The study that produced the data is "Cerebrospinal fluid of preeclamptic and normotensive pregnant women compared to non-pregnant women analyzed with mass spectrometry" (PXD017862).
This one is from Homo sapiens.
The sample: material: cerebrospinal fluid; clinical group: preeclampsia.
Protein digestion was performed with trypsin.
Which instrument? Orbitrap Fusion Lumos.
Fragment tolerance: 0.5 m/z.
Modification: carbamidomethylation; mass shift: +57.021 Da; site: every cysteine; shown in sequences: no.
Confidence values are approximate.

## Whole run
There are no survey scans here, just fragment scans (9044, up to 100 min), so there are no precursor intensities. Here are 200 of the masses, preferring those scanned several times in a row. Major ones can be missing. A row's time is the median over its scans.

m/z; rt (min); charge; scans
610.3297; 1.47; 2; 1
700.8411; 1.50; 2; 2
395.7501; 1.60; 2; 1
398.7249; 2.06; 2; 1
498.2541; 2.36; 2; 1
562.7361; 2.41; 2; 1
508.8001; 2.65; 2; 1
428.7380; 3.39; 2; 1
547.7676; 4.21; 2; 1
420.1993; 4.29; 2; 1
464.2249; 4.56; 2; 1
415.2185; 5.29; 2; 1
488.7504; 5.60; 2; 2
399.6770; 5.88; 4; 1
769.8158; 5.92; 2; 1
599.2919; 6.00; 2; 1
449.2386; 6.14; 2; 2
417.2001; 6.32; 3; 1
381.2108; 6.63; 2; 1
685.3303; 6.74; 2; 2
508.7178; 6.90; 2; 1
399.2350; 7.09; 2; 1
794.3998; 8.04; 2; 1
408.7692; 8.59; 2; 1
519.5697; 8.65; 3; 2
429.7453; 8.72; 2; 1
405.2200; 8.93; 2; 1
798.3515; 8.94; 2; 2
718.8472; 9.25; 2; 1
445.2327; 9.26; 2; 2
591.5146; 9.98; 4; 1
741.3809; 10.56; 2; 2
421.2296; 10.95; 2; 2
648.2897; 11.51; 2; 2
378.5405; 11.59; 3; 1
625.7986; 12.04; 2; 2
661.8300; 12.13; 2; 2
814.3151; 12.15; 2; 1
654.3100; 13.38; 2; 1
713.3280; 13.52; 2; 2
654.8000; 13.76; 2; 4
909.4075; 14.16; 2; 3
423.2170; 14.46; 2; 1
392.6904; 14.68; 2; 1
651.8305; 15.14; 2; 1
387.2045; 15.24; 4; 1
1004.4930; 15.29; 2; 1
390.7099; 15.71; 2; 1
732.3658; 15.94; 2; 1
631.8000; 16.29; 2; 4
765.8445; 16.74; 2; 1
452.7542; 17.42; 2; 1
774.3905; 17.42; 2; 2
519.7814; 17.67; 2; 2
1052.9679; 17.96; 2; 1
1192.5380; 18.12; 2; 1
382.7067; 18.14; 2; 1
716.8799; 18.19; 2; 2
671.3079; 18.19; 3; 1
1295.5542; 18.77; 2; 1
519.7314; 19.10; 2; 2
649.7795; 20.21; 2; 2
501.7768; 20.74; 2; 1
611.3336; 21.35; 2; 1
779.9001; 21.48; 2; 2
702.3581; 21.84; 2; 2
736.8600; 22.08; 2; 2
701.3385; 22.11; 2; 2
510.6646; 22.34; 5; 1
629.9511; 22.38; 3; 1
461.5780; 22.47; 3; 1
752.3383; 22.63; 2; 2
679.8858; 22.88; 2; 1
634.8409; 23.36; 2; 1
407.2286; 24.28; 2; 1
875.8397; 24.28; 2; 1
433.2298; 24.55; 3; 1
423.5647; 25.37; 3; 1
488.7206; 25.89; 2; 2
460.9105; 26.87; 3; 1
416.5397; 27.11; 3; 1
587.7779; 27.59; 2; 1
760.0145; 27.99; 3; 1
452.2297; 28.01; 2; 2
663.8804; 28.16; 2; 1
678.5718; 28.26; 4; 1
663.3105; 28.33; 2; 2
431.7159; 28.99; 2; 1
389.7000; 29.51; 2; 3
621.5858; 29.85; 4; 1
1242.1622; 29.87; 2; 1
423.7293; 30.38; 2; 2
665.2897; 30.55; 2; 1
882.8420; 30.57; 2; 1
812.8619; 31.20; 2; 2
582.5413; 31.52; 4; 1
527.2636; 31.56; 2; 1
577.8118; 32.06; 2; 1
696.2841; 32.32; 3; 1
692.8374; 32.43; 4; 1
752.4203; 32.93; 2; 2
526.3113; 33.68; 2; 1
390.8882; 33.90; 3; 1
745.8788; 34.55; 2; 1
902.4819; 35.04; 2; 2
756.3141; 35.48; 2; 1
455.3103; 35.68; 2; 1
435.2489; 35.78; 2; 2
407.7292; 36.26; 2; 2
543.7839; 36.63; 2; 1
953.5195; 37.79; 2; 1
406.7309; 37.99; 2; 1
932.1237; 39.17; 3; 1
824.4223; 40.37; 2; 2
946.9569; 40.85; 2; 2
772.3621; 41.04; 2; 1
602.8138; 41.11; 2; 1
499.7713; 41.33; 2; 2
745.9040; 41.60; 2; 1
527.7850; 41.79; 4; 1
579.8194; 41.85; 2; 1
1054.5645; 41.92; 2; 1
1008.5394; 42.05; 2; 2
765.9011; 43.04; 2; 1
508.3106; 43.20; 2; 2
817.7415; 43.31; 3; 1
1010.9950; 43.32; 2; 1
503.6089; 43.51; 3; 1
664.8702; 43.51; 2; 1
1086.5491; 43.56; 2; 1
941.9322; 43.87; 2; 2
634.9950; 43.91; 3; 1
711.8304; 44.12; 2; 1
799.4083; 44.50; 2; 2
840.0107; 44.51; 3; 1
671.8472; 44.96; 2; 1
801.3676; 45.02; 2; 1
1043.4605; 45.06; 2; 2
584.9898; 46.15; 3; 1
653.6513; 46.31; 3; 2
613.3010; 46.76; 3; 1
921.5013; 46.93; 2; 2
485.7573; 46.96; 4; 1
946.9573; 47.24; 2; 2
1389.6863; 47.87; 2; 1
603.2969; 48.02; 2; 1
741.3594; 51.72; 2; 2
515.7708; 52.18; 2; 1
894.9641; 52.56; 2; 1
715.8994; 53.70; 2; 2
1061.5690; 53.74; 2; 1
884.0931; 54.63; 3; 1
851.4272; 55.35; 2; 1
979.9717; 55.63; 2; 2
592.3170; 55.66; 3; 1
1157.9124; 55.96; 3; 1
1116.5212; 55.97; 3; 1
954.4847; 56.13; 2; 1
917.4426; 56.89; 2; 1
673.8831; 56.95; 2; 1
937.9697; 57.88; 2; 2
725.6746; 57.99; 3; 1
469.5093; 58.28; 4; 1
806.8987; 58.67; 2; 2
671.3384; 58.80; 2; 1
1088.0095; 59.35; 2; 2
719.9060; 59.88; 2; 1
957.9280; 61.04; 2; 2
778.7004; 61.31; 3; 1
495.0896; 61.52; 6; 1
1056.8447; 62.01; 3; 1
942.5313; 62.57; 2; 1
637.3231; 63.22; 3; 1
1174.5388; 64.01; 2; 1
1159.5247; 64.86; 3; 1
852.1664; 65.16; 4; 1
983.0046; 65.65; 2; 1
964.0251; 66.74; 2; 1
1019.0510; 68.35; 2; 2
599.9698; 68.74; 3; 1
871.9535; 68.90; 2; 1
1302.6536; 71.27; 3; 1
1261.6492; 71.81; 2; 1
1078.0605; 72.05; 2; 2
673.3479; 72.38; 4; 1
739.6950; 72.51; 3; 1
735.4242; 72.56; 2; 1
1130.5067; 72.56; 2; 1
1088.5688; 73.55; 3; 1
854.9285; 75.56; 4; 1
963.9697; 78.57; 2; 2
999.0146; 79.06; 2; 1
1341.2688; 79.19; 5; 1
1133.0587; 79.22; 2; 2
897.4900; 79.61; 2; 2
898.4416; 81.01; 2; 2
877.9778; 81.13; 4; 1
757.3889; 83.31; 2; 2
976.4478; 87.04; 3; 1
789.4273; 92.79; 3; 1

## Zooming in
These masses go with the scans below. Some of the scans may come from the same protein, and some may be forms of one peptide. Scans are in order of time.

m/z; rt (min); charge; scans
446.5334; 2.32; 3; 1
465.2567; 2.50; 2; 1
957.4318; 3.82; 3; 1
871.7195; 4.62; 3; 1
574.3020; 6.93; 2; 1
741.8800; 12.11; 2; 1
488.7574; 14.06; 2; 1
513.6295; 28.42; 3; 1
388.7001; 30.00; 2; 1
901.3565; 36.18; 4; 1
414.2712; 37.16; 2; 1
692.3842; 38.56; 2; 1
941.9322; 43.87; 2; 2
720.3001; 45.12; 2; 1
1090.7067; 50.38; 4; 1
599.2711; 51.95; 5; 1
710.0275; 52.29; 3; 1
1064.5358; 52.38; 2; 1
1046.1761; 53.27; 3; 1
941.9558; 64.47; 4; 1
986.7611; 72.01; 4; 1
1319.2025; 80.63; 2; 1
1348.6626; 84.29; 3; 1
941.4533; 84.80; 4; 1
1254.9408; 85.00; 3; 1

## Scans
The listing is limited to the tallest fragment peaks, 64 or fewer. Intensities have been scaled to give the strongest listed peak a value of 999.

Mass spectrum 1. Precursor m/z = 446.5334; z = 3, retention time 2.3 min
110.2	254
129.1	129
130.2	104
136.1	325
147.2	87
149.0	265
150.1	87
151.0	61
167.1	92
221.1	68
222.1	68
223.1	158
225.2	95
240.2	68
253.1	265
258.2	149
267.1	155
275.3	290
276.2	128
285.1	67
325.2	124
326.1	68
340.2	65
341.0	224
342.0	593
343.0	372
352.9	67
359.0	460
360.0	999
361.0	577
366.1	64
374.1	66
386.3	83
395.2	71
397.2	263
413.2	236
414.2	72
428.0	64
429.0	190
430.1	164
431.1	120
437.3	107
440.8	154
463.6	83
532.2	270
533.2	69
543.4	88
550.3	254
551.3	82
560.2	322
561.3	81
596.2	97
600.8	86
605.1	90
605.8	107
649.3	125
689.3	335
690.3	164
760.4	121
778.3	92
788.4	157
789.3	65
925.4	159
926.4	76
Sequence: HDSGYEVHHQ[Deamidated]K (confidence 98%)
Source protein: Amyloid-beta precursor protein (APP, P05067)
Annotation: b6+ 689.3; immonium Y 136.1; b5+ 560.2; b2+ 253.1; b4+ 397.2; y4+ 550.3; y3+ 413.2; b6+ isotope 690.3; b8+ 925.4; b7+ 788.4; precursor-H2O+++ 440.8; y2-H2O+ 258.2; y1-H2O+ 129.1; y5+ 649.3; y5++ 325.2; y6-H2O+ or a7+ 760.4; b10++ 596.2; a2+ 225.2; y6+ 778.3; y9++ 543.4; y1+ 147.2; y10++ 600.8; y4+ isotope 551.3; b5+ isotope 561.3; b8+ isotope 926.4; y3+ isotope 414.2; b7+ isotope 789.3; b3+ 340.2

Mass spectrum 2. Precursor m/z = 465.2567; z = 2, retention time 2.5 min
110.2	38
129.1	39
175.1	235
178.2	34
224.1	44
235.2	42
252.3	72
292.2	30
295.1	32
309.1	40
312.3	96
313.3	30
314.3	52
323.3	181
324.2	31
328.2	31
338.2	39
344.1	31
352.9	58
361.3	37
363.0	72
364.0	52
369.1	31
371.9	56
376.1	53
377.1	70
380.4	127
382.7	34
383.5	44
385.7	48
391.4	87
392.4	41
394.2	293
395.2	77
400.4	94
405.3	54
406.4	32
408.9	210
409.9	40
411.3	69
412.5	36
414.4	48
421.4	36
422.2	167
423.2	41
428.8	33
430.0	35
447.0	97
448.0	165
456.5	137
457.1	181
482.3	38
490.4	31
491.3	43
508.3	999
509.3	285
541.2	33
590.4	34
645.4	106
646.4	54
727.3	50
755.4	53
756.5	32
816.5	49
Sequence: LGNHPVHR (confidence 99%)
Source protein: Complement C1r subcomponent-like protein (C1RL, Q9NZP8)
Annotation: y4+ 508.3; y3-NH3+ or a4+ 394.2; y4+ isotope 509.3; y1+ 175.1; y7++ 408.9; y5++ 323.3; b4+ 422.2; precursor-H2O++ 456.5; y6++ 380.4; y5+ 645.4; y2+ 312.3; y3+ 411.3; y5+ isotope 646.4; b7+ 755.4; y7+ 816.5; b4+ isotope 423.2; a6+ 590.4; y2-NH3+ 295.1; b7+ isotope 756.5

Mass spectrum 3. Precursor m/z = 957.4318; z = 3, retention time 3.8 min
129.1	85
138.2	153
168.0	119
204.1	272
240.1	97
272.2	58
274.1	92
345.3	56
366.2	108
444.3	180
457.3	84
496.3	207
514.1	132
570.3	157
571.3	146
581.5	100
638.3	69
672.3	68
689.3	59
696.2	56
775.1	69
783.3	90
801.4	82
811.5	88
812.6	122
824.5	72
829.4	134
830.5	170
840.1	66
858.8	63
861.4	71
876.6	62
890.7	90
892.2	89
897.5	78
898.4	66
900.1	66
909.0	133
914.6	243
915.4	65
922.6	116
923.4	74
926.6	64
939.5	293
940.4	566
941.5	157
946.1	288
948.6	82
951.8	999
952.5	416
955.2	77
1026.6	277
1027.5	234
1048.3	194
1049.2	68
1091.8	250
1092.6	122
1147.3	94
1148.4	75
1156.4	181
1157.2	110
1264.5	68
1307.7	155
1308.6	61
Sequence: EKSSQESGEETGSQENHPQESKGQPR (confidence 99%)
Source protein: Secretogranin-1 (CHGB, P05060)
Annotation: precursor-H2O+++ 951.8; y17-H2O++ 946.1; y9+ 1026.6; y20++ 1091.8; y19++ 1048.3; y21++ 1156.4; b2-H2O+ 240.1; y7-H2O+ 783.3; y16++ 890.7; y14++ 811.5; y4+ 457.3; y7+ 801.4; y17++ 955.2; b23+++ 824.5; y15++ 840.1; b6+ 689.3; y2+ 272.2

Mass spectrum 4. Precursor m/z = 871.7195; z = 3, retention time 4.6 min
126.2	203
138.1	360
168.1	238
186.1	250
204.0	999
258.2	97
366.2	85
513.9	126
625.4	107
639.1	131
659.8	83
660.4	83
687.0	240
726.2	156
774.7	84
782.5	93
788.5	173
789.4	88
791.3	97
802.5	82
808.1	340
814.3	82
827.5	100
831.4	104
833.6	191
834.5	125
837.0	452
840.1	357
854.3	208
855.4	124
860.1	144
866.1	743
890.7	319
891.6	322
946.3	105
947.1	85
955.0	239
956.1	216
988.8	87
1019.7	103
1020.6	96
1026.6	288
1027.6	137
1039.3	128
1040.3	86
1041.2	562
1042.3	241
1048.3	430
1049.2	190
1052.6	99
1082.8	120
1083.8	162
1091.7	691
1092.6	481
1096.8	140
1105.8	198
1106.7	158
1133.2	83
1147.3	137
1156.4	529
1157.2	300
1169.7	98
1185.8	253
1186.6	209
Against scan 3, the neutral mass is about 257.14 Da lighter. Shared peaks include scan 3's y9+, y15++, y16++, y17++, y19++, y20++ and y21++.
Sequence: SSQESGEETGSQENHPQESKGQPR (confidence 90%)
Source protein: Secretogranin-1 (CHGB, P05060)
Annotation: precursor-H2O+++ 866.1; y20++ 1091.7; y21++ 1156.4; y19++ 1048.3; y15++ 840.1; y16++ 890.7; y9+ 1026.6; y17++ 955.0; b14++ 726.2; y9+ isotope 1027.6; y9++ 513.9; y18++ 1019.7; b13-H2O++ 659.8

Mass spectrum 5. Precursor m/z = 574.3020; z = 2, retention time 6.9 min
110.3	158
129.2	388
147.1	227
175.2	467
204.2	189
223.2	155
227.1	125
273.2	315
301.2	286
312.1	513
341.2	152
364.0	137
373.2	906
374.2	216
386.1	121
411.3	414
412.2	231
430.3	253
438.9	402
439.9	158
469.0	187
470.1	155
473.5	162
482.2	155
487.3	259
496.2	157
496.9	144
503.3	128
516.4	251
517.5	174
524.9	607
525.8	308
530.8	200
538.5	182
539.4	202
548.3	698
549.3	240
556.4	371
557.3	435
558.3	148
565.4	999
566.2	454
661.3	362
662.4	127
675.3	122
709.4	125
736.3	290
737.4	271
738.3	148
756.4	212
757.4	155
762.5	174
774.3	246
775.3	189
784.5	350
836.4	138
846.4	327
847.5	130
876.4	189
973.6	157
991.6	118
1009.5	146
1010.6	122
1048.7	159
Sequence: VGN[Deamidated]NTIHVHR (confidence 98%)
Source protein: Dickkopf-related protein 3 (DKK3, Q9UBP4)
Annotation: precursor-H2O++ 565.4; y4+ 548.3; y9++ 524.9; y2+ 312.1; y1+ 175.2; y3+ 411.3; y7++ 438.9; a2+ 129.2; y5+ 661.3; y4+ isotope 549.3; y7+ 876.4; y6+ 762.5; b9+ 973.6; b8+ 836.4; y5+ isotope 662.4; a7+ 709.4; b4+ 386.1; y8+ 991.6

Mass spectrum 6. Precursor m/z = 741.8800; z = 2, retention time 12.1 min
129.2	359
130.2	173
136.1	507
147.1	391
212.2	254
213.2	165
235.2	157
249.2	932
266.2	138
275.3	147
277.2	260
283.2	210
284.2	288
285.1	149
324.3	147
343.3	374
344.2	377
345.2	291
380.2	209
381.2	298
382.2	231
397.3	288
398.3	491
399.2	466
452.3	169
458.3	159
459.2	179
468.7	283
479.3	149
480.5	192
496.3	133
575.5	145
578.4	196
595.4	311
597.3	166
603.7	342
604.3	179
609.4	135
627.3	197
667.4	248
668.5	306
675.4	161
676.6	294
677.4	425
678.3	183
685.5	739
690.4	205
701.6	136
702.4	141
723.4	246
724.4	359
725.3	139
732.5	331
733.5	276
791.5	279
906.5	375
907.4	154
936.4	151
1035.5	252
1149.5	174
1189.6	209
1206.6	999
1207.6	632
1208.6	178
Sequence: IYGNQ[Deamidated]DTSSQLKK (confidence 85%)
Source protein: Inter-alpha-trypsin inhibitor heavy chain H2 (ITIH2, P19823)
Annotation: y11+ 1206.6; a2+ 249.2; y12++ 685.5; y11+ isotope 1207.6; immonium Y 136.1; y1+ 147.1; y8+ 906.5; y11++ 603.7; precursor-H2O++ 732.5; y7+ 791.5; b2+ 277.2; y9+ 1035.5; y11-NH3+ 1189.6; y6+ 690.4; y10+ 1149.5; y8+ isotope 907.4; y2+ 275.3; y10++ 575.5

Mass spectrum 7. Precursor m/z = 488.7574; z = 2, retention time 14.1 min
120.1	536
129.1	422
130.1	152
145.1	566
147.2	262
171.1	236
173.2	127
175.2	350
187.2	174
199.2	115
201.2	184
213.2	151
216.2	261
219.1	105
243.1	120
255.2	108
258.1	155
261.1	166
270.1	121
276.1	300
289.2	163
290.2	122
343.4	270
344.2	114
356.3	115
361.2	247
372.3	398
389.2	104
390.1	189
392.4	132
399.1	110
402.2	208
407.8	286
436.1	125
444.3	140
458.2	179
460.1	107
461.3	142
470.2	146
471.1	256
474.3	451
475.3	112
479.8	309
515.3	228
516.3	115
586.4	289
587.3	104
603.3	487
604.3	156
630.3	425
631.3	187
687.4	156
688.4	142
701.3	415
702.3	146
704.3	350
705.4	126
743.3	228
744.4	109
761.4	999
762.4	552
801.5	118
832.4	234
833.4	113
Sequence: SGAGTELSVR (confidence 90%)
Source protein: Tyrosine-protein phosphatase non-receptor type substrate 1 (SIRPA, P78324) (or a close relative)
Annotation: y7+ 761.4; b2+ 145.1; y7+ isotope 762.4; y5+ 603.3; y4+ 474.3; y1+ 175.2; y6+ 704.3; precursor-H2O++ 479.8; b3+ 216.2; y3+ 361.2; y8+ 832.4; y7-H2O+ 743.3; y5+ isotope 604.3; y6-NH3+ 687.4; y6+ isotope 705.4; y8+ isotope 833.4; y4+ isotope 475.3; b4-H2O+ 255.2

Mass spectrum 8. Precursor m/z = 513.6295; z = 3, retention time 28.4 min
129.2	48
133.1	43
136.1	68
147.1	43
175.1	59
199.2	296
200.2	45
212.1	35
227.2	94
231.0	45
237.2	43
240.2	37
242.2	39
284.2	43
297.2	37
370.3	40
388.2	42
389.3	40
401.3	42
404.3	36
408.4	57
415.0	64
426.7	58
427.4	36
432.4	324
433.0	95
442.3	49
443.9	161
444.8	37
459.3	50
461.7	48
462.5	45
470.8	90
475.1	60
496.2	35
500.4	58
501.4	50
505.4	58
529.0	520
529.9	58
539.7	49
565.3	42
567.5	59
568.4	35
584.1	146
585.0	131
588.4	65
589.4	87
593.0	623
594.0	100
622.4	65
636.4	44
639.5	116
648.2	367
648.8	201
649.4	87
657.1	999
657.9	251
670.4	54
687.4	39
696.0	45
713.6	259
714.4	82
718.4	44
Sequence: LLQQGLAQVEAGRR (confidence 99%)
Source protein: Neurosecretory protein VGF (VGF, O15240)
Annotation: y12++ 657.1; y11++ 593.0; y10++ 529.0; a2+ 199.2; y13++ 713.6; y8++ 443.9; b2+ 227.2; y5+ 588.4; y1+ 175.1; y4+ 459.3; y3+ 388.2; y6+ 687.4

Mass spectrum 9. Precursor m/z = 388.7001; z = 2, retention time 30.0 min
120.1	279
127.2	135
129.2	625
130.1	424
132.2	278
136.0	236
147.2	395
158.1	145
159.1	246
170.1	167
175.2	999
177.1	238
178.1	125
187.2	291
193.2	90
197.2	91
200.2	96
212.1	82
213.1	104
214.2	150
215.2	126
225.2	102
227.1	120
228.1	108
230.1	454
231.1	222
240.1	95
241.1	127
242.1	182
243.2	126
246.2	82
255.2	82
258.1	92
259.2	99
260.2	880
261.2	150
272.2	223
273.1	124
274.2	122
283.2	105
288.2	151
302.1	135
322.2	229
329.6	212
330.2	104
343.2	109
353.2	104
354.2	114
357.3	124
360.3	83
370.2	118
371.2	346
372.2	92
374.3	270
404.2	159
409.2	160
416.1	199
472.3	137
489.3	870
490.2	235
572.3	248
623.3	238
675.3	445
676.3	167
Sequence: not identified

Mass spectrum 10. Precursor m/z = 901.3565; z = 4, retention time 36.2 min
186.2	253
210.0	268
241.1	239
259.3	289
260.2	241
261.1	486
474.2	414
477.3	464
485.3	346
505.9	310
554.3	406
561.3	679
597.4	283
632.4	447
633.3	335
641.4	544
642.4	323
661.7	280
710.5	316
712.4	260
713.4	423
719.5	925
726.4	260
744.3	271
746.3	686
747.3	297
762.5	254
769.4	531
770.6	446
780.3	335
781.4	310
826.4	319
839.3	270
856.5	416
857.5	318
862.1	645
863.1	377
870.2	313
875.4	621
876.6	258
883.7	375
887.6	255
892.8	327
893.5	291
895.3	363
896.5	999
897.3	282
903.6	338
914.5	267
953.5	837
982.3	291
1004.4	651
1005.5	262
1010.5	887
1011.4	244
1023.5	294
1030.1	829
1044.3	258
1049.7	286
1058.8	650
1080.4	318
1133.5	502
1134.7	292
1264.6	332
Sequence: MQEDEFDQGNQEQEDNSNAEMEEENASNVNK (confidence 99%)
Source protein: SPARC-like protein 1 (SPARCL1, Q14515)
Annotation: y7+ 746.3; y5+ 561.3; y9+ 1004.4; y8+ 875.4; y10+ 1133.5; y2+ 261.1; y6+ 632.4; y4+ 474.2; b7+ 895.3; b6+ 780.3; y11+ 1264.6; b9+ 1080.4; y7+ isotope 747.3; b8+ 1023.5; y10+ isotope 1134.7; y9+ isotope 1005.5; b12++ 726.4; y8+ isotope 876.6

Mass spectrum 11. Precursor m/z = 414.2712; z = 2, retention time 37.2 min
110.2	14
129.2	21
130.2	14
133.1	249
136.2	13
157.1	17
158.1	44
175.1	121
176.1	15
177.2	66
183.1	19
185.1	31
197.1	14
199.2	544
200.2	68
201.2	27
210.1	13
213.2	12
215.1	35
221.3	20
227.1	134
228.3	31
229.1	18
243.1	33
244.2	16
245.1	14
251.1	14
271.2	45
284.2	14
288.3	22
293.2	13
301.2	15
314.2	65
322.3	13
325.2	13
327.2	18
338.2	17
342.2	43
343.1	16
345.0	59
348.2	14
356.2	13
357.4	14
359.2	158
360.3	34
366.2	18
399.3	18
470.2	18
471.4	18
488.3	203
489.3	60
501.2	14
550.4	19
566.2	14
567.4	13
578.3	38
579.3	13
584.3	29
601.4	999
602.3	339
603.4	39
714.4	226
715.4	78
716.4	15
Sequence: unassigned

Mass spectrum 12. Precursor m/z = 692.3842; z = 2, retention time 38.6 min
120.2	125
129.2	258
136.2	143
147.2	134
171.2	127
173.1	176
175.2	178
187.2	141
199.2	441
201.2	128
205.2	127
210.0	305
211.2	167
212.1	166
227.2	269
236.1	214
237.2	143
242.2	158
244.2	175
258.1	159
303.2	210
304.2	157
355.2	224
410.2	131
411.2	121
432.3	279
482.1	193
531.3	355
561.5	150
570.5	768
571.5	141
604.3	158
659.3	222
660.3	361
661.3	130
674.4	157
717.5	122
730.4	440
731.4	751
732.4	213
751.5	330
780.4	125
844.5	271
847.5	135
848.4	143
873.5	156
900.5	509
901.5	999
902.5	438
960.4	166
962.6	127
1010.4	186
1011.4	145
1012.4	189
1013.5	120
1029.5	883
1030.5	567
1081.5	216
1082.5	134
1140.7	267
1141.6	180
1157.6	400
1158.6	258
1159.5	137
Sequence: LLQQGLAQ[Deamidated]VEAGR (confidence 95%)
Source protein: Neurosecretory protein VGF (VGF, O15240)
Annotation: y9+ 901.5; y10+ 1029.5; y11-H2O++ 570.5; y7+ 731.4; y10+ isotope 1030.5; a2+ 199.2; y9+ isotope 902.5; y11+ 1157.6; y6+ 660.3; y5+ 531.3; y4+ 432.3; y8+ 844.5; b2+ 227.2; y11+ isotope 1158.6; b3+ 355.2; b10+ 1081.5; y7+ isotope 732.4; y3+ 303.2; y1+ 175.2; b10+ isotope 1082.5; y6+ isotope 661.3

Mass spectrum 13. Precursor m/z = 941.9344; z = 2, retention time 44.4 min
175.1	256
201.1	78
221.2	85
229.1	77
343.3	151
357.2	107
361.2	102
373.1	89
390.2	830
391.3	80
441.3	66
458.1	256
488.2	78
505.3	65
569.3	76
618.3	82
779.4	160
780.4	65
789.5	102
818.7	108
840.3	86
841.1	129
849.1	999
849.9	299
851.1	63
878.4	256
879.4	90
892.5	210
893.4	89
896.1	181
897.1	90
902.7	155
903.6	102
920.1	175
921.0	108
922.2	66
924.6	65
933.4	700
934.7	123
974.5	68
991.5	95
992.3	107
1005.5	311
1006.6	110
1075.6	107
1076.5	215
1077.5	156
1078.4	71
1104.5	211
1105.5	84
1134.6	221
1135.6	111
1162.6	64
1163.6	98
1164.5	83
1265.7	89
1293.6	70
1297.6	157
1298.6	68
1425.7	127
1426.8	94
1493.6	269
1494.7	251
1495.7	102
Sequence: unidentified

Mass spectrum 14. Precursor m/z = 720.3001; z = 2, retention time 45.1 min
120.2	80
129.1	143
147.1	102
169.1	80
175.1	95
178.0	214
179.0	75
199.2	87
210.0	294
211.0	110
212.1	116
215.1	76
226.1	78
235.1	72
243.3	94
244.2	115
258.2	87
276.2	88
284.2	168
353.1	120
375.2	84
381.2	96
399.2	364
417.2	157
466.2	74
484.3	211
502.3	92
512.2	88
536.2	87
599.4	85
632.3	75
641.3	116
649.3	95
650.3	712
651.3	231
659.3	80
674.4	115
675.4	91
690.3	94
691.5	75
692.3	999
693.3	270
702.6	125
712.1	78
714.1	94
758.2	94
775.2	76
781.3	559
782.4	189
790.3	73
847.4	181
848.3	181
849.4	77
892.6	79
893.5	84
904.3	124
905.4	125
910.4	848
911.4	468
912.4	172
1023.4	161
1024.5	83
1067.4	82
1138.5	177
Sequence: EGDDIEMPCAFR (confidence 99%)
Source protein: V-set and transmembrane domain-containing protein 2B (VSTM2B, A6NLU5)
Annotation: y7+ 910.4; y5+ 650.3; y6+ 781.3; y7+ isotope 911.4; b4-H2O+ 399.2; y5+ isotope 651.3; y6+ isotope 782.4; y9+ 1138.5; b3-H2O+ 284.2; y8+ 1023.4; b4+ 417.2; b6-H2O+ 641.3; y1+ 175.1; a5+ 502.3; b5-H2O+ 512.2; y4-NH3+ 536.2; y3-H2O+ 375.2; y8+ isotope 1024.5; b6+ 659.3; b2-H2O+ 169.1; immonium F 120.2; precursor-NH3++ 712.1; y5-H2O+ 632.3; b7+ 790.3

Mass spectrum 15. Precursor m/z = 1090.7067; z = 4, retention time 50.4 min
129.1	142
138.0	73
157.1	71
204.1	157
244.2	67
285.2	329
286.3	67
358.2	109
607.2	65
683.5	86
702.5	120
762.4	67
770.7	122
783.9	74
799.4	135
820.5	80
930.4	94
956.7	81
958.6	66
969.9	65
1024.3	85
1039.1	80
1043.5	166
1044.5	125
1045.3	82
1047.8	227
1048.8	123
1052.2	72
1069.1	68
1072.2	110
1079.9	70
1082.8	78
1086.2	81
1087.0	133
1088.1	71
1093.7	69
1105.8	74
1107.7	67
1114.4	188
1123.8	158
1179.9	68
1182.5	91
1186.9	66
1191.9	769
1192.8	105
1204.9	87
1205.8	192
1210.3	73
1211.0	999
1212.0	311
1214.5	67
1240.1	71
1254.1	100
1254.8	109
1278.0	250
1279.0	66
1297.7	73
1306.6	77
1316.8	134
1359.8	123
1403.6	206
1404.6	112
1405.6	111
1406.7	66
Sequence: GVQMDAEGPCGERPCENGGICFLLDGHPTCDCSTTGYGGK (confidence 99%)
Source protein: Neurexin-3 (NRXN3, Q9Y4C0)
Annotation: y32+++ 1191.9; b3+ 285.2; y13+ 1403.6; y19++ 1043.5; y20++ 1123.8; y2+ 204.1; a2+ or y1-H2O+ 129.1; y15++ 799.4; y29+++ 1087.0; y13++ 702.5; y13+ isotope 1404.6; y9+ 930.4; y7+ 683.5; precursor-H2O++++ 1086.2; y12+ 1306.6; b2+ 157.1; y21++ 1179.9; y3-NH3+ 244.2; b12-NH3+ 1214.5; y18++ 969.9

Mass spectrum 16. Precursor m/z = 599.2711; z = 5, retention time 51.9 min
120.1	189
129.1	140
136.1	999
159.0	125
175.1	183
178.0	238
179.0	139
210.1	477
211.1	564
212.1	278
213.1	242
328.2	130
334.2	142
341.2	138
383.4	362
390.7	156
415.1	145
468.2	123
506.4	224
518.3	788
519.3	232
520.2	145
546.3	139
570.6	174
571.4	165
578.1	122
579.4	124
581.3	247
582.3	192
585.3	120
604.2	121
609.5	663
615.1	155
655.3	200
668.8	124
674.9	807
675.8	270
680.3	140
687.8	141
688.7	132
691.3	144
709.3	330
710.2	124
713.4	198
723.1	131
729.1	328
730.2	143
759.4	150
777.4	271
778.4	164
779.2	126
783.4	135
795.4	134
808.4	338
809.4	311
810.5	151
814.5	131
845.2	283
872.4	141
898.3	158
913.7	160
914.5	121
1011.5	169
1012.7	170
Sequence: NYHMYVYPVHWQFSELDQHPMDR (confidence 99%)
Source protein: SPARC-like protein 1 (SPARCL1, Q14515)
Annotation: immonium Y 136.1; y16+++ 674.9; y4+ 518.3; y14+++ 609.5; y3++ 211.1; b6+ 808.4; b5+ 709.3; y17+++ 729.1; y13++ 845.2; y4+ isotope 519.3; y8++ 506.4; y5+ 655.3; immonium F 120.1; y1+ 175.1; y8+ 1011.5; y14++ 913.7; y7+ 898.3; b3+ 415.1; b5-H2O+ 691.3; y11++ 687.8; b4+ 546.3; y6+ 783.4; y5++ 328.2; immonium W 159.0; b5+ isotope 710.2

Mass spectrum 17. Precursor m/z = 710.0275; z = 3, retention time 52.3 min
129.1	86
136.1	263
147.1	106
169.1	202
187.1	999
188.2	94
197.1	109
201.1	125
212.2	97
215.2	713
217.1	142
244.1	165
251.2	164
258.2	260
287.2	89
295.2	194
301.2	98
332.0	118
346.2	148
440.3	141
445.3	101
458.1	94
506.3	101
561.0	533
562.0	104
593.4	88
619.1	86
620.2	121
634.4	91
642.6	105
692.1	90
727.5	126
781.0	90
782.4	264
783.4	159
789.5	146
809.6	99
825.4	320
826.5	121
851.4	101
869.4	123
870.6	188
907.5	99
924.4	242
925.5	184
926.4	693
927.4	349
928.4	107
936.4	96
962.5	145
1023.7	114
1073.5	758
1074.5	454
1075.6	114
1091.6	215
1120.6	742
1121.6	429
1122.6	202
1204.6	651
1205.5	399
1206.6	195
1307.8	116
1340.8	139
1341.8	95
Sequence: EGAMSAQLGYPVVGWHIANK (confidence 99%)
Source protein: Dystroglycan 1 (DAG1, Q14118)
Annotation: b2+ 187.1; y10+ 1120.6; b12+ 1204.6; y10++ 561.0; y10+ isotope 1121.6; b12+ isotope 1205.5; y7+ 825.4; immonium Y 136.1; b3+ 258.2; y8+ 924.4; b2-H2O+ 169.1; y16++ 870.6; y2-NH3+ 244.1; y18-H2O++ 962.5; y12+ 1340.8; y13++ 727.5; y7+ isotope 826.5; y9+ 1023.7; y1+ 147.1; y11++ 642.6; y4+ 445.3; y8-NH3+ 907.5; y17++ 936.4; y12+ isotope 1341.8; b5-H2O+ 458.1; y1-H2O+ 129.1

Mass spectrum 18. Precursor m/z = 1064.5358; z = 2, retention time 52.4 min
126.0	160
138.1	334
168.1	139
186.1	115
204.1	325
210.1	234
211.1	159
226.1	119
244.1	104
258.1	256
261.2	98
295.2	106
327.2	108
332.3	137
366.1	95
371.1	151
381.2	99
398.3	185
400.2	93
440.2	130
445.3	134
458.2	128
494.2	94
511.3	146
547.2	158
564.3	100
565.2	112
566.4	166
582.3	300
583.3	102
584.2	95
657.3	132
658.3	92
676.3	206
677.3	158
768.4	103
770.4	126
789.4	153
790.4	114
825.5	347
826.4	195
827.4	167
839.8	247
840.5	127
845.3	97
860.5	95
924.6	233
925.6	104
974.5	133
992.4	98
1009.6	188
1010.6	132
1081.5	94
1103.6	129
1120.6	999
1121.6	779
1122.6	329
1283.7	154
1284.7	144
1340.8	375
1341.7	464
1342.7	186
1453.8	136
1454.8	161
Same neutral mass as scan 17, at another charge and at about the same time. The peaks in common include that scan's b3+, y4+, y7+, y8+, y10+ and y12+.
Sequence: EGAMSAQLGYPVVGWHIANK (confidence 99%)
Source protein: Dystroglycan 1 (DAG1, Q14118)
Annotation: y10+ 1120.6; y10+ isotope 1121.6; y12+ 1340.8; y7+ 825.5; y5+ 582.3; b3+ 258.1; y8+ 924.6; y7+ isotope 826.4; b6+ 547.2; y11+ 1283.7; b4-H2O+ 371.1; y11+ isotope 1284.7; y3+ 332.3; y13+ 1453.8; y4+ 445.3; b7-H2O+ 657.3; y10-NH3+ 1103.6; b5-H2O+ 458.2; b8-H2O+ 770.4; y8+ isotope 925.6; y2-NH3+ 244.1; y6+ 768.4; y5+ isotope 583.3; y5-H2O+ 564.3; y2+ 261.2; b9+ 845.3

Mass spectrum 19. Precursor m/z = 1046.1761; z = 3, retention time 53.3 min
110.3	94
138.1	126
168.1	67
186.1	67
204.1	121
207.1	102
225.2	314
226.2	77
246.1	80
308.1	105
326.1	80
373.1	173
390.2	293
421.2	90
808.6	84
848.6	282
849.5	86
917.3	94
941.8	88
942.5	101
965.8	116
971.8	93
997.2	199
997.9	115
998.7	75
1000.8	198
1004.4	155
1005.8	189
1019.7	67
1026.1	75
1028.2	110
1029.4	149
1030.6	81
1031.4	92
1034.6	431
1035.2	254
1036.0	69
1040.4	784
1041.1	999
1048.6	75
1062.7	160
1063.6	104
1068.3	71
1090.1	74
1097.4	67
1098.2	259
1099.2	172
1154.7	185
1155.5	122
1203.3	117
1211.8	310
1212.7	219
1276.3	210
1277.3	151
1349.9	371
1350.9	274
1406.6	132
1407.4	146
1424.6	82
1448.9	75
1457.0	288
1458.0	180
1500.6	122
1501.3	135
Sequence: HSTIFENLANKADRDQYELLCLDNTR (confidence 99%)
Source protein: Serotransferrin (TF, P02787)
Annotation: precursor-H2O+++ 1040.4; y22++ 1349.9; b2+ 225.2; y20++ 1211.8; y3+ 390.2; y24++ 1457.0; y13++ 848.6; y18++ 1098.2; y21++ 1276.3; y25+++ 1000.8; y16++ 1005.8; y19++ 1154.7; y3-NH3+ 373.1; y17++ 1062.7; y8+ 1004.4; y23++ or y11-H2O+ 1406.6; y25++ 1500.6; b3-H2O+ 308.1; b2-H2O+ 207.1; b8+ 942.5; y24+++ 971.8; b4-H2O+ 421.2; y15++ 941.8; y11+ 1424.6; b3+ 326.1

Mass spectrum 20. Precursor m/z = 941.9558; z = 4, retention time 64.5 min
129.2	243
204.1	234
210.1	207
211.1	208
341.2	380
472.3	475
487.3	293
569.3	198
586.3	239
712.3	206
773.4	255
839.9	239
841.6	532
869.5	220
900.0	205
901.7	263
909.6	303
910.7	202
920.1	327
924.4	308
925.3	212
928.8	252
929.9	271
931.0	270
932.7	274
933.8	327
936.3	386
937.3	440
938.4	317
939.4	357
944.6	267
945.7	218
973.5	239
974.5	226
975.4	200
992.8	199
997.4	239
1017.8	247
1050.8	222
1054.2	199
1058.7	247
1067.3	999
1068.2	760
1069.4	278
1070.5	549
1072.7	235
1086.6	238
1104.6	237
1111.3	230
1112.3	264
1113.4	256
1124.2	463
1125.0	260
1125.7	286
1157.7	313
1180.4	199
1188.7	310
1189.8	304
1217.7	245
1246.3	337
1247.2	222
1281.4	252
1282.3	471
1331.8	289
Sequence: VSNGAGTMSVSLVADENPFAQGALKSEDCFILDHGK (confidence 90%)
Source protein: Gelsolin (GSN, P06396)
Annotation: y19++ or b22++ 1067.3; y20++ 1124.2; y3+ 341.2; b19++ 939.4; y22++ 1246.3; y21++ 1188.7; y16++ 909.6; b19-H2O++ 929.9; y23++ 1281.4; y1-H2O+ 129.2; b11-H2O+ 973.5; b12-H2O+ or y9-H2O+ 1086.6; y9+ or b12+ 1104.6; y2+ 204.1; y5+ 569.3

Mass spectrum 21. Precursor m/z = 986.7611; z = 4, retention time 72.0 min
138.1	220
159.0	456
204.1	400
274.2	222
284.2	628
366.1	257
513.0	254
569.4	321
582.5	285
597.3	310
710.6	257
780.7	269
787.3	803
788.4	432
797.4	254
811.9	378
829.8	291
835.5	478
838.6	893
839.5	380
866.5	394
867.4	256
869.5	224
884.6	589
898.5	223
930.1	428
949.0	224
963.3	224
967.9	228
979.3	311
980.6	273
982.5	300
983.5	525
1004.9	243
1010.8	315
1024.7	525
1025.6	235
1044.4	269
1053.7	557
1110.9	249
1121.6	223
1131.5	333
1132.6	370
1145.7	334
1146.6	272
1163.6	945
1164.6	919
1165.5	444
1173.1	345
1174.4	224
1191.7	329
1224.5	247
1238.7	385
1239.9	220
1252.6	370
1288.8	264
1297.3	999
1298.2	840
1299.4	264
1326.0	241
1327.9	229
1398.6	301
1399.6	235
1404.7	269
Sequence: RILTILQWLTLPDHERPSVYAFYSEQPDFSGHK (confidence 99%)
Source protein: Autotaxin (ENPP2, Q13822)
Annotation: y22++ 1297.3; b7+ 838.6; y7+ 787.3; y2+ 284.2; b8+ 1024.7; b21+++ 835.5; immonium W 159.0; y7+ isotope 788.4; b10+ 1238.7; b7+ isotope 839.5; b21++ 1252.6; b29+++ 1173.1; y10+ 1131.5; b9++ or a5+ 569.4; b25+++ 1010.8; b5+ 597.3; precursor-H2O++++ 982.5; y9+ 1044.4; b3-NH3+ 366.1; b6+ 710.6; b8++ 513.0; b22++ 1326.0; b8+ isotope 1025.6; y8-NH3+ 898.5; b10+ isotope 1239.9

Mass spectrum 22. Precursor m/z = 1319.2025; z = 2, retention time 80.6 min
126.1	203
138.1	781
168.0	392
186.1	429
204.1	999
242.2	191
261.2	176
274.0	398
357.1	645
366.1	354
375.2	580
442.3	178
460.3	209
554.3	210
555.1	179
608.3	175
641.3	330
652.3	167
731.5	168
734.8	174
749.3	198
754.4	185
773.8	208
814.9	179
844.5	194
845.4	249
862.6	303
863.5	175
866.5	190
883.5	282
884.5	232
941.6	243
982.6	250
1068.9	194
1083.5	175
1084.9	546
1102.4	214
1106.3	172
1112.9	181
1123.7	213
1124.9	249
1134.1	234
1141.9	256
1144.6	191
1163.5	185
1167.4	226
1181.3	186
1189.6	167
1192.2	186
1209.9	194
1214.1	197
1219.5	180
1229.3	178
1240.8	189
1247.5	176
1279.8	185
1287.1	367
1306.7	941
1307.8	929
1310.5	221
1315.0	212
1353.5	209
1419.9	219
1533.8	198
Sequence: LQDIPYNIFNLPNIVELSVGHNK (confidence 99%)
Source protein: Osteomodulin (OMD, Q99983)
Annotation: y12+ 1306.7; y12+ isotope 1307.8; b3+ 357.1; y19++ 1084.9; y6+ 641.3; y8+ 883.5; y9+ 982.6; precursor-H2O++ 1310.5; y13+ 1419.9; y5+ 554.3; y14+ 1533.8; b7+ 844.5; b2+ 242.2; y7+ 754.4; a4+ 442.3; y2+ 261.2; y21-H2O++ or b21++ 1189.6

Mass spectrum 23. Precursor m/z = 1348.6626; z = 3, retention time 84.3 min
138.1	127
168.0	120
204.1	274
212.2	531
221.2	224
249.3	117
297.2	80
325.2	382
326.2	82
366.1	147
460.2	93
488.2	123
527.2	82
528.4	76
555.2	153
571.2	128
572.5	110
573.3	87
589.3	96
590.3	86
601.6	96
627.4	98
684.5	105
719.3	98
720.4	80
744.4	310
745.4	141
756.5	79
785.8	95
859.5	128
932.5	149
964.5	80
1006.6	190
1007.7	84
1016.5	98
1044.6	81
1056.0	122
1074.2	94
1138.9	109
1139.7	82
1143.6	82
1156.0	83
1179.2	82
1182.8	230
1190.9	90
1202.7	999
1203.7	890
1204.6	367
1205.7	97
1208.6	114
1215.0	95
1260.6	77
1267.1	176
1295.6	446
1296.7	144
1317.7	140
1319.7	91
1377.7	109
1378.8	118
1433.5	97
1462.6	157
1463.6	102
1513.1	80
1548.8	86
Sequence: TFPNLYTLATGLYPESHGIVGNSMYDPVFDATFHLR (confidence 90%)
Source protein: Autotaxin (ENPP2, Q13822)
Annotation: y10+ 1202.7; y10+ isotope 1203.7; y23++ 1295.6; y6+ 744.4; a2+ 221.2; y8+ 1006.6; b8-H2O+ 932.5; y6+ isotope 745.4; y11+ 1317.7; y7+ 859.5; b2+ 249.3; y20++ 1138.9; y25++ 1433.5; b4+ 460.2; y8+ isotope 1007.7

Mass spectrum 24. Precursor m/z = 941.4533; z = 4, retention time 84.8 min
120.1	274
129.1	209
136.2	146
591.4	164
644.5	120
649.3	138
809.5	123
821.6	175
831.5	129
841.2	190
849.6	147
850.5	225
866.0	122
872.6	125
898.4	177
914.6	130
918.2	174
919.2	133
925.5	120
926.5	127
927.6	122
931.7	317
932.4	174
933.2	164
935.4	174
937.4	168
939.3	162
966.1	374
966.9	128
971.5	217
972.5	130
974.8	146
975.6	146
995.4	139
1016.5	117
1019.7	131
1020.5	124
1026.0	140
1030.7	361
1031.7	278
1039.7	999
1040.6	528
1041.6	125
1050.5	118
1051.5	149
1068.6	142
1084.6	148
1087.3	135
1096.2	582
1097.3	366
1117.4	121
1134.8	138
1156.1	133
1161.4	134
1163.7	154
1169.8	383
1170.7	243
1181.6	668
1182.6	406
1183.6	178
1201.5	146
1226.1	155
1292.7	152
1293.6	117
Sequence: TRYDILYHTDFESGYSEIFLMPLWTSYTVSK (confidence 90%)
Source protein: Autotaxin (ENPP2, Q13822)
Annotation: b17++ 1039.7; y10+ 1181.6; b18++ 1096.2; y10+ isotope 1182.6; y20++ or b19++ 1169.8; b16-H2O++ 966.1; b17-H2O++ 1030.7; b15++ or b23+++ 931.7; immonium F 120.1; y8+ 971.5; y1-H2O+ 129.1; b13++ 821.6; y10++ 591.4; b20++ 1226.1; b9+ or y10-H2O+ 1163.7; y9+ 1084.6; b16++ 974.8; immonium Y 136.2; b5+ 649.3; y8+ isotope 972.5; b7+ 925.5

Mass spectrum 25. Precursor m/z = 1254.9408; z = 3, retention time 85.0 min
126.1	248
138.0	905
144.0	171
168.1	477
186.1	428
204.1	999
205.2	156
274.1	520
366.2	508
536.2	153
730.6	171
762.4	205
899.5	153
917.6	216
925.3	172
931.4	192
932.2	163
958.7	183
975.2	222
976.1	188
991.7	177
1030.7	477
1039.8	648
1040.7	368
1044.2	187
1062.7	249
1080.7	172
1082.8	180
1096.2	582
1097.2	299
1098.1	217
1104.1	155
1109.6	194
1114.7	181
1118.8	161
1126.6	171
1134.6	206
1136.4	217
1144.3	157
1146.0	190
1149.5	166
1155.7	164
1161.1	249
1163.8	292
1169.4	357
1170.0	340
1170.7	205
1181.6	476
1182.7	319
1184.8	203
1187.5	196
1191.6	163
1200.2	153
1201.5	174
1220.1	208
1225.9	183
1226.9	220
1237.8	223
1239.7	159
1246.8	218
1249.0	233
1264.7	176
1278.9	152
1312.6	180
Same neutral mass as scan 24, in a different charge state and at about the same time. Shared peaks include that scan's b16++, b17++, b18++ and y10+.
Sequence: TRYDILYHTDFESGYSEIFLMPLWTSYTVSK (confidence 90%)
Source protein: Autotaxin (ENPP2, Q13822)
Annotation: b17++ 1039.8; b18++ 1096.2; b17-H2O++ 1030.7; y10+ 1181.6; y20++ or b19++ 1170.0; y10+ isotope 1182.7; b8+ 1062.7; b16++ 975.2; b6+ 762.4; y11+ 1312.6; b4+ 536.2; b10+ 1278.9

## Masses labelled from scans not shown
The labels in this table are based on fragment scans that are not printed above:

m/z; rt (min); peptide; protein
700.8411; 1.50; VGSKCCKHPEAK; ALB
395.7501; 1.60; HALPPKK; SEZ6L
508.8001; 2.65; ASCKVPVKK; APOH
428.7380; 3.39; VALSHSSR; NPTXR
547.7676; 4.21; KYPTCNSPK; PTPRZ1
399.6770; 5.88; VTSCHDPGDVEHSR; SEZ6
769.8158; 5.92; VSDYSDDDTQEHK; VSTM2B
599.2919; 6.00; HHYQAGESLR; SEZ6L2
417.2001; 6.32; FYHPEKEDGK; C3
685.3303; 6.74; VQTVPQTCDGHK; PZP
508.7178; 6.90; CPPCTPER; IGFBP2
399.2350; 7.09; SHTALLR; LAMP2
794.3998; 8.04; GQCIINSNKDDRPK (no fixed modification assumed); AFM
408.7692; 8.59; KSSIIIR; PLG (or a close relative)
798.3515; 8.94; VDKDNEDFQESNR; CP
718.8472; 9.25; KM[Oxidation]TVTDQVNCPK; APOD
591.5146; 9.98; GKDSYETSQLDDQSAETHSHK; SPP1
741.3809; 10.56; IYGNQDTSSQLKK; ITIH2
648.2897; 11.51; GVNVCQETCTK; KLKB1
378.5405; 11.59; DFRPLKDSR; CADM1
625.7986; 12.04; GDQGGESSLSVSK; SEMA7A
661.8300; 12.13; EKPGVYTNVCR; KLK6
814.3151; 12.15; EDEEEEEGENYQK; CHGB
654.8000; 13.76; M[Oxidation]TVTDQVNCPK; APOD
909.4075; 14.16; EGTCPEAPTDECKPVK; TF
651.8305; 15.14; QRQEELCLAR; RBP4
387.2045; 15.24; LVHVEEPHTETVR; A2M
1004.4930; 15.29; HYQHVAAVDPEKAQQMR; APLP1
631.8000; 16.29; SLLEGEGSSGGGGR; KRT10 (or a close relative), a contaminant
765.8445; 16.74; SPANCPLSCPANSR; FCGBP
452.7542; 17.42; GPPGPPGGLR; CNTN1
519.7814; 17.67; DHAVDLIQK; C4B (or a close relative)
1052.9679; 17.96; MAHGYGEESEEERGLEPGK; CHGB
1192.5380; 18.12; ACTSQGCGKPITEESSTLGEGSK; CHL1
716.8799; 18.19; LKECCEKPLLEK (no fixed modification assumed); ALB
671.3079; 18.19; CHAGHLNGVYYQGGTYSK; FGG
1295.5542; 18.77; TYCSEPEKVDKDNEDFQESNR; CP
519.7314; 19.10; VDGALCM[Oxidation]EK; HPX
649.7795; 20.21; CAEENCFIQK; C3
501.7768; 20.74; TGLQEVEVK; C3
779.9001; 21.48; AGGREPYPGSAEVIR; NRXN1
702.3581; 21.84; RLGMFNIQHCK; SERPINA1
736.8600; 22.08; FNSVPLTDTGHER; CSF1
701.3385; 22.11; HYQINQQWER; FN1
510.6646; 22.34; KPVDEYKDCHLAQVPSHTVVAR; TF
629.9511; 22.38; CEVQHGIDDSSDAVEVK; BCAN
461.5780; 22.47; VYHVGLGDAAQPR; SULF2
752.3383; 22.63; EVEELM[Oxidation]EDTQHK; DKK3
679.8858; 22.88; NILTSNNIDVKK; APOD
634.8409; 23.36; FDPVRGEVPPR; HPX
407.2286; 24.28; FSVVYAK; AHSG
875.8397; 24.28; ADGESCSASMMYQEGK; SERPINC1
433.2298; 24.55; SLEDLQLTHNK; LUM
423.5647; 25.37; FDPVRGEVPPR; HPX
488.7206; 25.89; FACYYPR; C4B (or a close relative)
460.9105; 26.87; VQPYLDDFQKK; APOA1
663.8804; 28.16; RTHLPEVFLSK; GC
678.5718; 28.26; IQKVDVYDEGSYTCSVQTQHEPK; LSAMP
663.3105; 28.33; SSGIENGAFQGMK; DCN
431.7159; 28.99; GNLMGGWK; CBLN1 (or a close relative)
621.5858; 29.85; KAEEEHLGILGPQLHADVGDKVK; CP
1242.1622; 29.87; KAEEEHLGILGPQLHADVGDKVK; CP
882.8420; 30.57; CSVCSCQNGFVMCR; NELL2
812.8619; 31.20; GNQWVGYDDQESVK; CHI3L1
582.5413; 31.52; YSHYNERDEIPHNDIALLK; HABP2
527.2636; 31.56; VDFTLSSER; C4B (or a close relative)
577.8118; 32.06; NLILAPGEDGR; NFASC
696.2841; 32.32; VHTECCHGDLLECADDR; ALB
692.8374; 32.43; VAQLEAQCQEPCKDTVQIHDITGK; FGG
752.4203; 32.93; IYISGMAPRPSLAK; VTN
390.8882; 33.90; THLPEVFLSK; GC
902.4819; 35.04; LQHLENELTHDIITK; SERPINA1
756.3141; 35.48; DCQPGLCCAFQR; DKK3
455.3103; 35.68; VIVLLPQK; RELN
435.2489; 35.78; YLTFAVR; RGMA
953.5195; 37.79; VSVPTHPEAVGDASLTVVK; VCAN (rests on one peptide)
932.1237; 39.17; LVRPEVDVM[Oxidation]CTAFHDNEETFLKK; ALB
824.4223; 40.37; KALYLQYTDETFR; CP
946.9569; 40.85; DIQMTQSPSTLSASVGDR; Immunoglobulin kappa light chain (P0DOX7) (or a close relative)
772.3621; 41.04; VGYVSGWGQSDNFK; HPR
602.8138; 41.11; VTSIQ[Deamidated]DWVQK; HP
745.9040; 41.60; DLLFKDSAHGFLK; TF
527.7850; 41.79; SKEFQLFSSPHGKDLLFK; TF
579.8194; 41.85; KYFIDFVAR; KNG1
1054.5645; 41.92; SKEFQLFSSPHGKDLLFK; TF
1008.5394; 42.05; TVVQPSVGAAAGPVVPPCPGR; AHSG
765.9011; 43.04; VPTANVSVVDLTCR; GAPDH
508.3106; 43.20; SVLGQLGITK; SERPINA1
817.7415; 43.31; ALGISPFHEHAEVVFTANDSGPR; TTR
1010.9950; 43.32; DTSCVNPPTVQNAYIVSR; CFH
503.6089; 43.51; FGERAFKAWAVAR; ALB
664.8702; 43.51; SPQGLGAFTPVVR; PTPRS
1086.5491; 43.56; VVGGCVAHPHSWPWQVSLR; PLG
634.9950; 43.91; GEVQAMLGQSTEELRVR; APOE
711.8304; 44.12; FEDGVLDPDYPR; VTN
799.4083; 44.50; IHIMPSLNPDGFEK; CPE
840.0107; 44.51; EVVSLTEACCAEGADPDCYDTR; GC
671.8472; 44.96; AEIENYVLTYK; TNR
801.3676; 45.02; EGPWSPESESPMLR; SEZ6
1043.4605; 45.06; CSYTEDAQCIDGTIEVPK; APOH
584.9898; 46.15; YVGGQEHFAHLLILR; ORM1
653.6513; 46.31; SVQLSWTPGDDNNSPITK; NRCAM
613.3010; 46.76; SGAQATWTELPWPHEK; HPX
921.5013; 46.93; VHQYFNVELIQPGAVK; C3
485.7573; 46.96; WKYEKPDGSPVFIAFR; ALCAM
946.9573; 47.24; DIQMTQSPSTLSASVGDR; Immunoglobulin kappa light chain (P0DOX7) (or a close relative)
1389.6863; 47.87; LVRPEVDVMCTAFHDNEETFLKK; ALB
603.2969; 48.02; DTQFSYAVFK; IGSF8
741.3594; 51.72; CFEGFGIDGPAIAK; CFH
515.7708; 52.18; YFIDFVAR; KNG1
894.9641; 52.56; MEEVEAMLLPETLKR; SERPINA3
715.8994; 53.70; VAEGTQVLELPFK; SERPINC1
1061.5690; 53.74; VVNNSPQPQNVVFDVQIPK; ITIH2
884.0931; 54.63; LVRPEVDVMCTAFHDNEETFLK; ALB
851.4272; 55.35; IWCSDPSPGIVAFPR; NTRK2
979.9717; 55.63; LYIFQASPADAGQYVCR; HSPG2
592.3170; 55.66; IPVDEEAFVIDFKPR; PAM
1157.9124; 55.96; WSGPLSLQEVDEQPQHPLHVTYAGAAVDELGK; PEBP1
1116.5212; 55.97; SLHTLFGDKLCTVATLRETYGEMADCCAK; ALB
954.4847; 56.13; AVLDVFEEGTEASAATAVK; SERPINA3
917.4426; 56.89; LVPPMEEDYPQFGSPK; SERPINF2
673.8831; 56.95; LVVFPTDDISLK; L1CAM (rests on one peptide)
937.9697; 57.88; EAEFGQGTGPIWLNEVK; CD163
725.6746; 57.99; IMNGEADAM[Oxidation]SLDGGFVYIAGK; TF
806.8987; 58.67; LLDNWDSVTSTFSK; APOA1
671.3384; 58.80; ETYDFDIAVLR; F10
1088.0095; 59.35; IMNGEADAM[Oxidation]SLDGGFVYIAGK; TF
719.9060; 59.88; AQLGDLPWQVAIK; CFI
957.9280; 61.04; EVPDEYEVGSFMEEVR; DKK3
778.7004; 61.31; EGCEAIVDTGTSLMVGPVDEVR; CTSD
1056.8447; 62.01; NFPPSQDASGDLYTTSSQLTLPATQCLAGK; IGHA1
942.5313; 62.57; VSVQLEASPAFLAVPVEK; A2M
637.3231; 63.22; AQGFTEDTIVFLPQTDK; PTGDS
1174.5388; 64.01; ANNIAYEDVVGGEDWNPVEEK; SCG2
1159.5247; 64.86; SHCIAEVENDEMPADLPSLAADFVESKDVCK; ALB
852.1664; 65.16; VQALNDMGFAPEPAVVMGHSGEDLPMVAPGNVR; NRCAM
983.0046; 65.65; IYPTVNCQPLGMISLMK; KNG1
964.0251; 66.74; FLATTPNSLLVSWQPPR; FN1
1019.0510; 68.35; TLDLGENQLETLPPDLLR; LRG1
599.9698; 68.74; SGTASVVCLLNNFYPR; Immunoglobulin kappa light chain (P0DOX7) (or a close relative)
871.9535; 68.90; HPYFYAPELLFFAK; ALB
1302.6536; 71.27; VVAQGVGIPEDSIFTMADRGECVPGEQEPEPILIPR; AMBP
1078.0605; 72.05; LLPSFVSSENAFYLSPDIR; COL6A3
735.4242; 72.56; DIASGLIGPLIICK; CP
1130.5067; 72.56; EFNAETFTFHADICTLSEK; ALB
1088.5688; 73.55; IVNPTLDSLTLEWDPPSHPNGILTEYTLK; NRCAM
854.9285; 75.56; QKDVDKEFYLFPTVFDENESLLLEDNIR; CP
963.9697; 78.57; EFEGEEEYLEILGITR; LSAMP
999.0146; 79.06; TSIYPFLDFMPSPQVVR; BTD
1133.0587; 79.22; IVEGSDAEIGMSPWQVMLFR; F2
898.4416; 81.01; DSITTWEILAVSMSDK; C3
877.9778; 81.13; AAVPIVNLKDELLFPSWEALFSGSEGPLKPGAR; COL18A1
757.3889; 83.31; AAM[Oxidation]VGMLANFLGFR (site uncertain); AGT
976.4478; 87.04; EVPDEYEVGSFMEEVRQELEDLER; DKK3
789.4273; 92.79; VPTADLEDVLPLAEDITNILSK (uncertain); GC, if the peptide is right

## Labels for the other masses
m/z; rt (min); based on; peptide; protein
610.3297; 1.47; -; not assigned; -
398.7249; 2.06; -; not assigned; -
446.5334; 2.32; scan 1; HDSGYEVHHQ[Deamidated]K; APP
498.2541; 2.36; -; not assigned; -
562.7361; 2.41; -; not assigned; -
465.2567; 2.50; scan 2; LGNHPVHR; C1RL
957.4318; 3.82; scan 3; EKSSQESGEETGSQENHPQESKGQPR; CHGB
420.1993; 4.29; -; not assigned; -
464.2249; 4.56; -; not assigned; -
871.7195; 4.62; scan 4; SSQESGEETGSQENHPQESKGQPR; CHGB
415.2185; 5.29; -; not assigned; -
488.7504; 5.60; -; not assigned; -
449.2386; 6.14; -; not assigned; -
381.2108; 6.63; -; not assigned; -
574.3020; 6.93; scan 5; VGN[Deamidated]NTIHVHR; DKK3
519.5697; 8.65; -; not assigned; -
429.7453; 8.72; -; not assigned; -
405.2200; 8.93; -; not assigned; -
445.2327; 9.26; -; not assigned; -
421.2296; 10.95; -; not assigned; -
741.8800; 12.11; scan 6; IYGNQ[Deamidated]DTSSQLKK; ITIH2
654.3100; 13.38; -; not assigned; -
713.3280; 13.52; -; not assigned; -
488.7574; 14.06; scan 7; SGAGTELSVR; SIRPA (or a close relative)
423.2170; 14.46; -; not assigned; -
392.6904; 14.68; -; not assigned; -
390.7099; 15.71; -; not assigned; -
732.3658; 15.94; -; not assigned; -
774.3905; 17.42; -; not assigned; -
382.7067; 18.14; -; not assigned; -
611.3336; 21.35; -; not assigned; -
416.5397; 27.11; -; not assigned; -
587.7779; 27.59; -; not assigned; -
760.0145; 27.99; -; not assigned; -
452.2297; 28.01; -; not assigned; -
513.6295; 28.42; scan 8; LLQQGLAQVEAGRR; VGF
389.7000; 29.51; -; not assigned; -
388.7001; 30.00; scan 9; not assigned; -
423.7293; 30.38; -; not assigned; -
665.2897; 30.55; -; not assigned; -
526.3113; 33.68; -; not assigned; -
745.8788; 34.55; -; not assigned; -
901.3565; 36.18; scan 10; MQEDEFDQGNQEQEDNSNAEMEEENASNVNK; SPARCL1
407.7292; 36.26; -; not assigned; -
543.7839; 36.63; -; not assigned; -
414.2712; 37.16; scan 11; not assigned; -
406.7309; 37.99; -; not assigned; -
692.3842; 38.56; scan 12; LLQQGLAQ[Deamidated]VEAGR; VGF
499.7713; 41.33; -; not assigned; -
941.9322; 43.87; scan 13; not assigned; -
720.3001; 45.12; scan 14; EGDDIEMPCAFR; VSTM2B
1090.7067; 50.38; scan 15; GVQMDAEGPCGERPCENGGICFLLDGHPTCDCSTTGYGGK; NRXN3
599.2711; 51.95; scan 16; NYHMYVYPVHWQFSELDQHPMDR; SPARCL1
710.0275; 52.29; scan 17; EGAMSAQLGYPVVGWHIANK; DAG1
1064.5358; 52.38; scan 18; EGAMSAQLGYPVVGWHIANK; DAG1
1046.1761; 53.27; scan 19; HSTIFENLANKADRDQYELLCLDNTR; TF
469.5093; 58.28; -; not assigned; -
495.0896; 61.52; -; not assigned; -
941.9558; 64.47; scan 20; VSNGAGTMSVSLVADENPFAQGALKSEDCFILDHGK; GSN
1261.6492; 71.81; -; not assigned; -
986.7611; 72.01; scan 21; RILTILQWLTLPDHERPSVYAFYSEQPDFSGHK; ENPP2
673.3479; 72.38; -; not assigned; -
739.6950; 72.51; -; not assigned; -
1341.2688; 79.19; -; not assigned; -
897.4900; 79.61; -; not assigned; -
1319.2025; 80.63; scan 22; LQDIPYNIFNLPNIVELSVGHNK; OMD
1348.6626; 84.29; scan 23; TFPNLYTLATGLYPESHGIVGNSMYDPVFDATFHLR; ENPP2
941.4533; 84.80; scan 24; TRYDILYHTDFESGYSEIFLMPLWTSYTVSK; ENPP2
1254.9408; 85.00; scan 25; TRYDILYHTDFESGYSEIFLMPLWTSYTVSK; ENPP2

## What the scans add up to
- Scans 3 and 4: 2 peptides of Secretogranin-1 (CHGB, P05060). These scans cover residues 233-258 of its 677 residues.
- Scans 8 and 12: 2 peptides of Neurosecretory protein VGF (VGF, O15240). These scans cover residues 296-309 of its 615 residues.
- Scans 10 and 16: 2 peptides of SPARC-like protein 1 (SPARCL1, Q14515). These scans cover residues 256-286 and 584-606 of its 664 residues.
- Scans 21, 23, 24 and 25: 3 peptides of Autotaxin (ENPP2, Q13822). These scans cover residues 210-245, 285-317 and 608-638 of its 863 residues.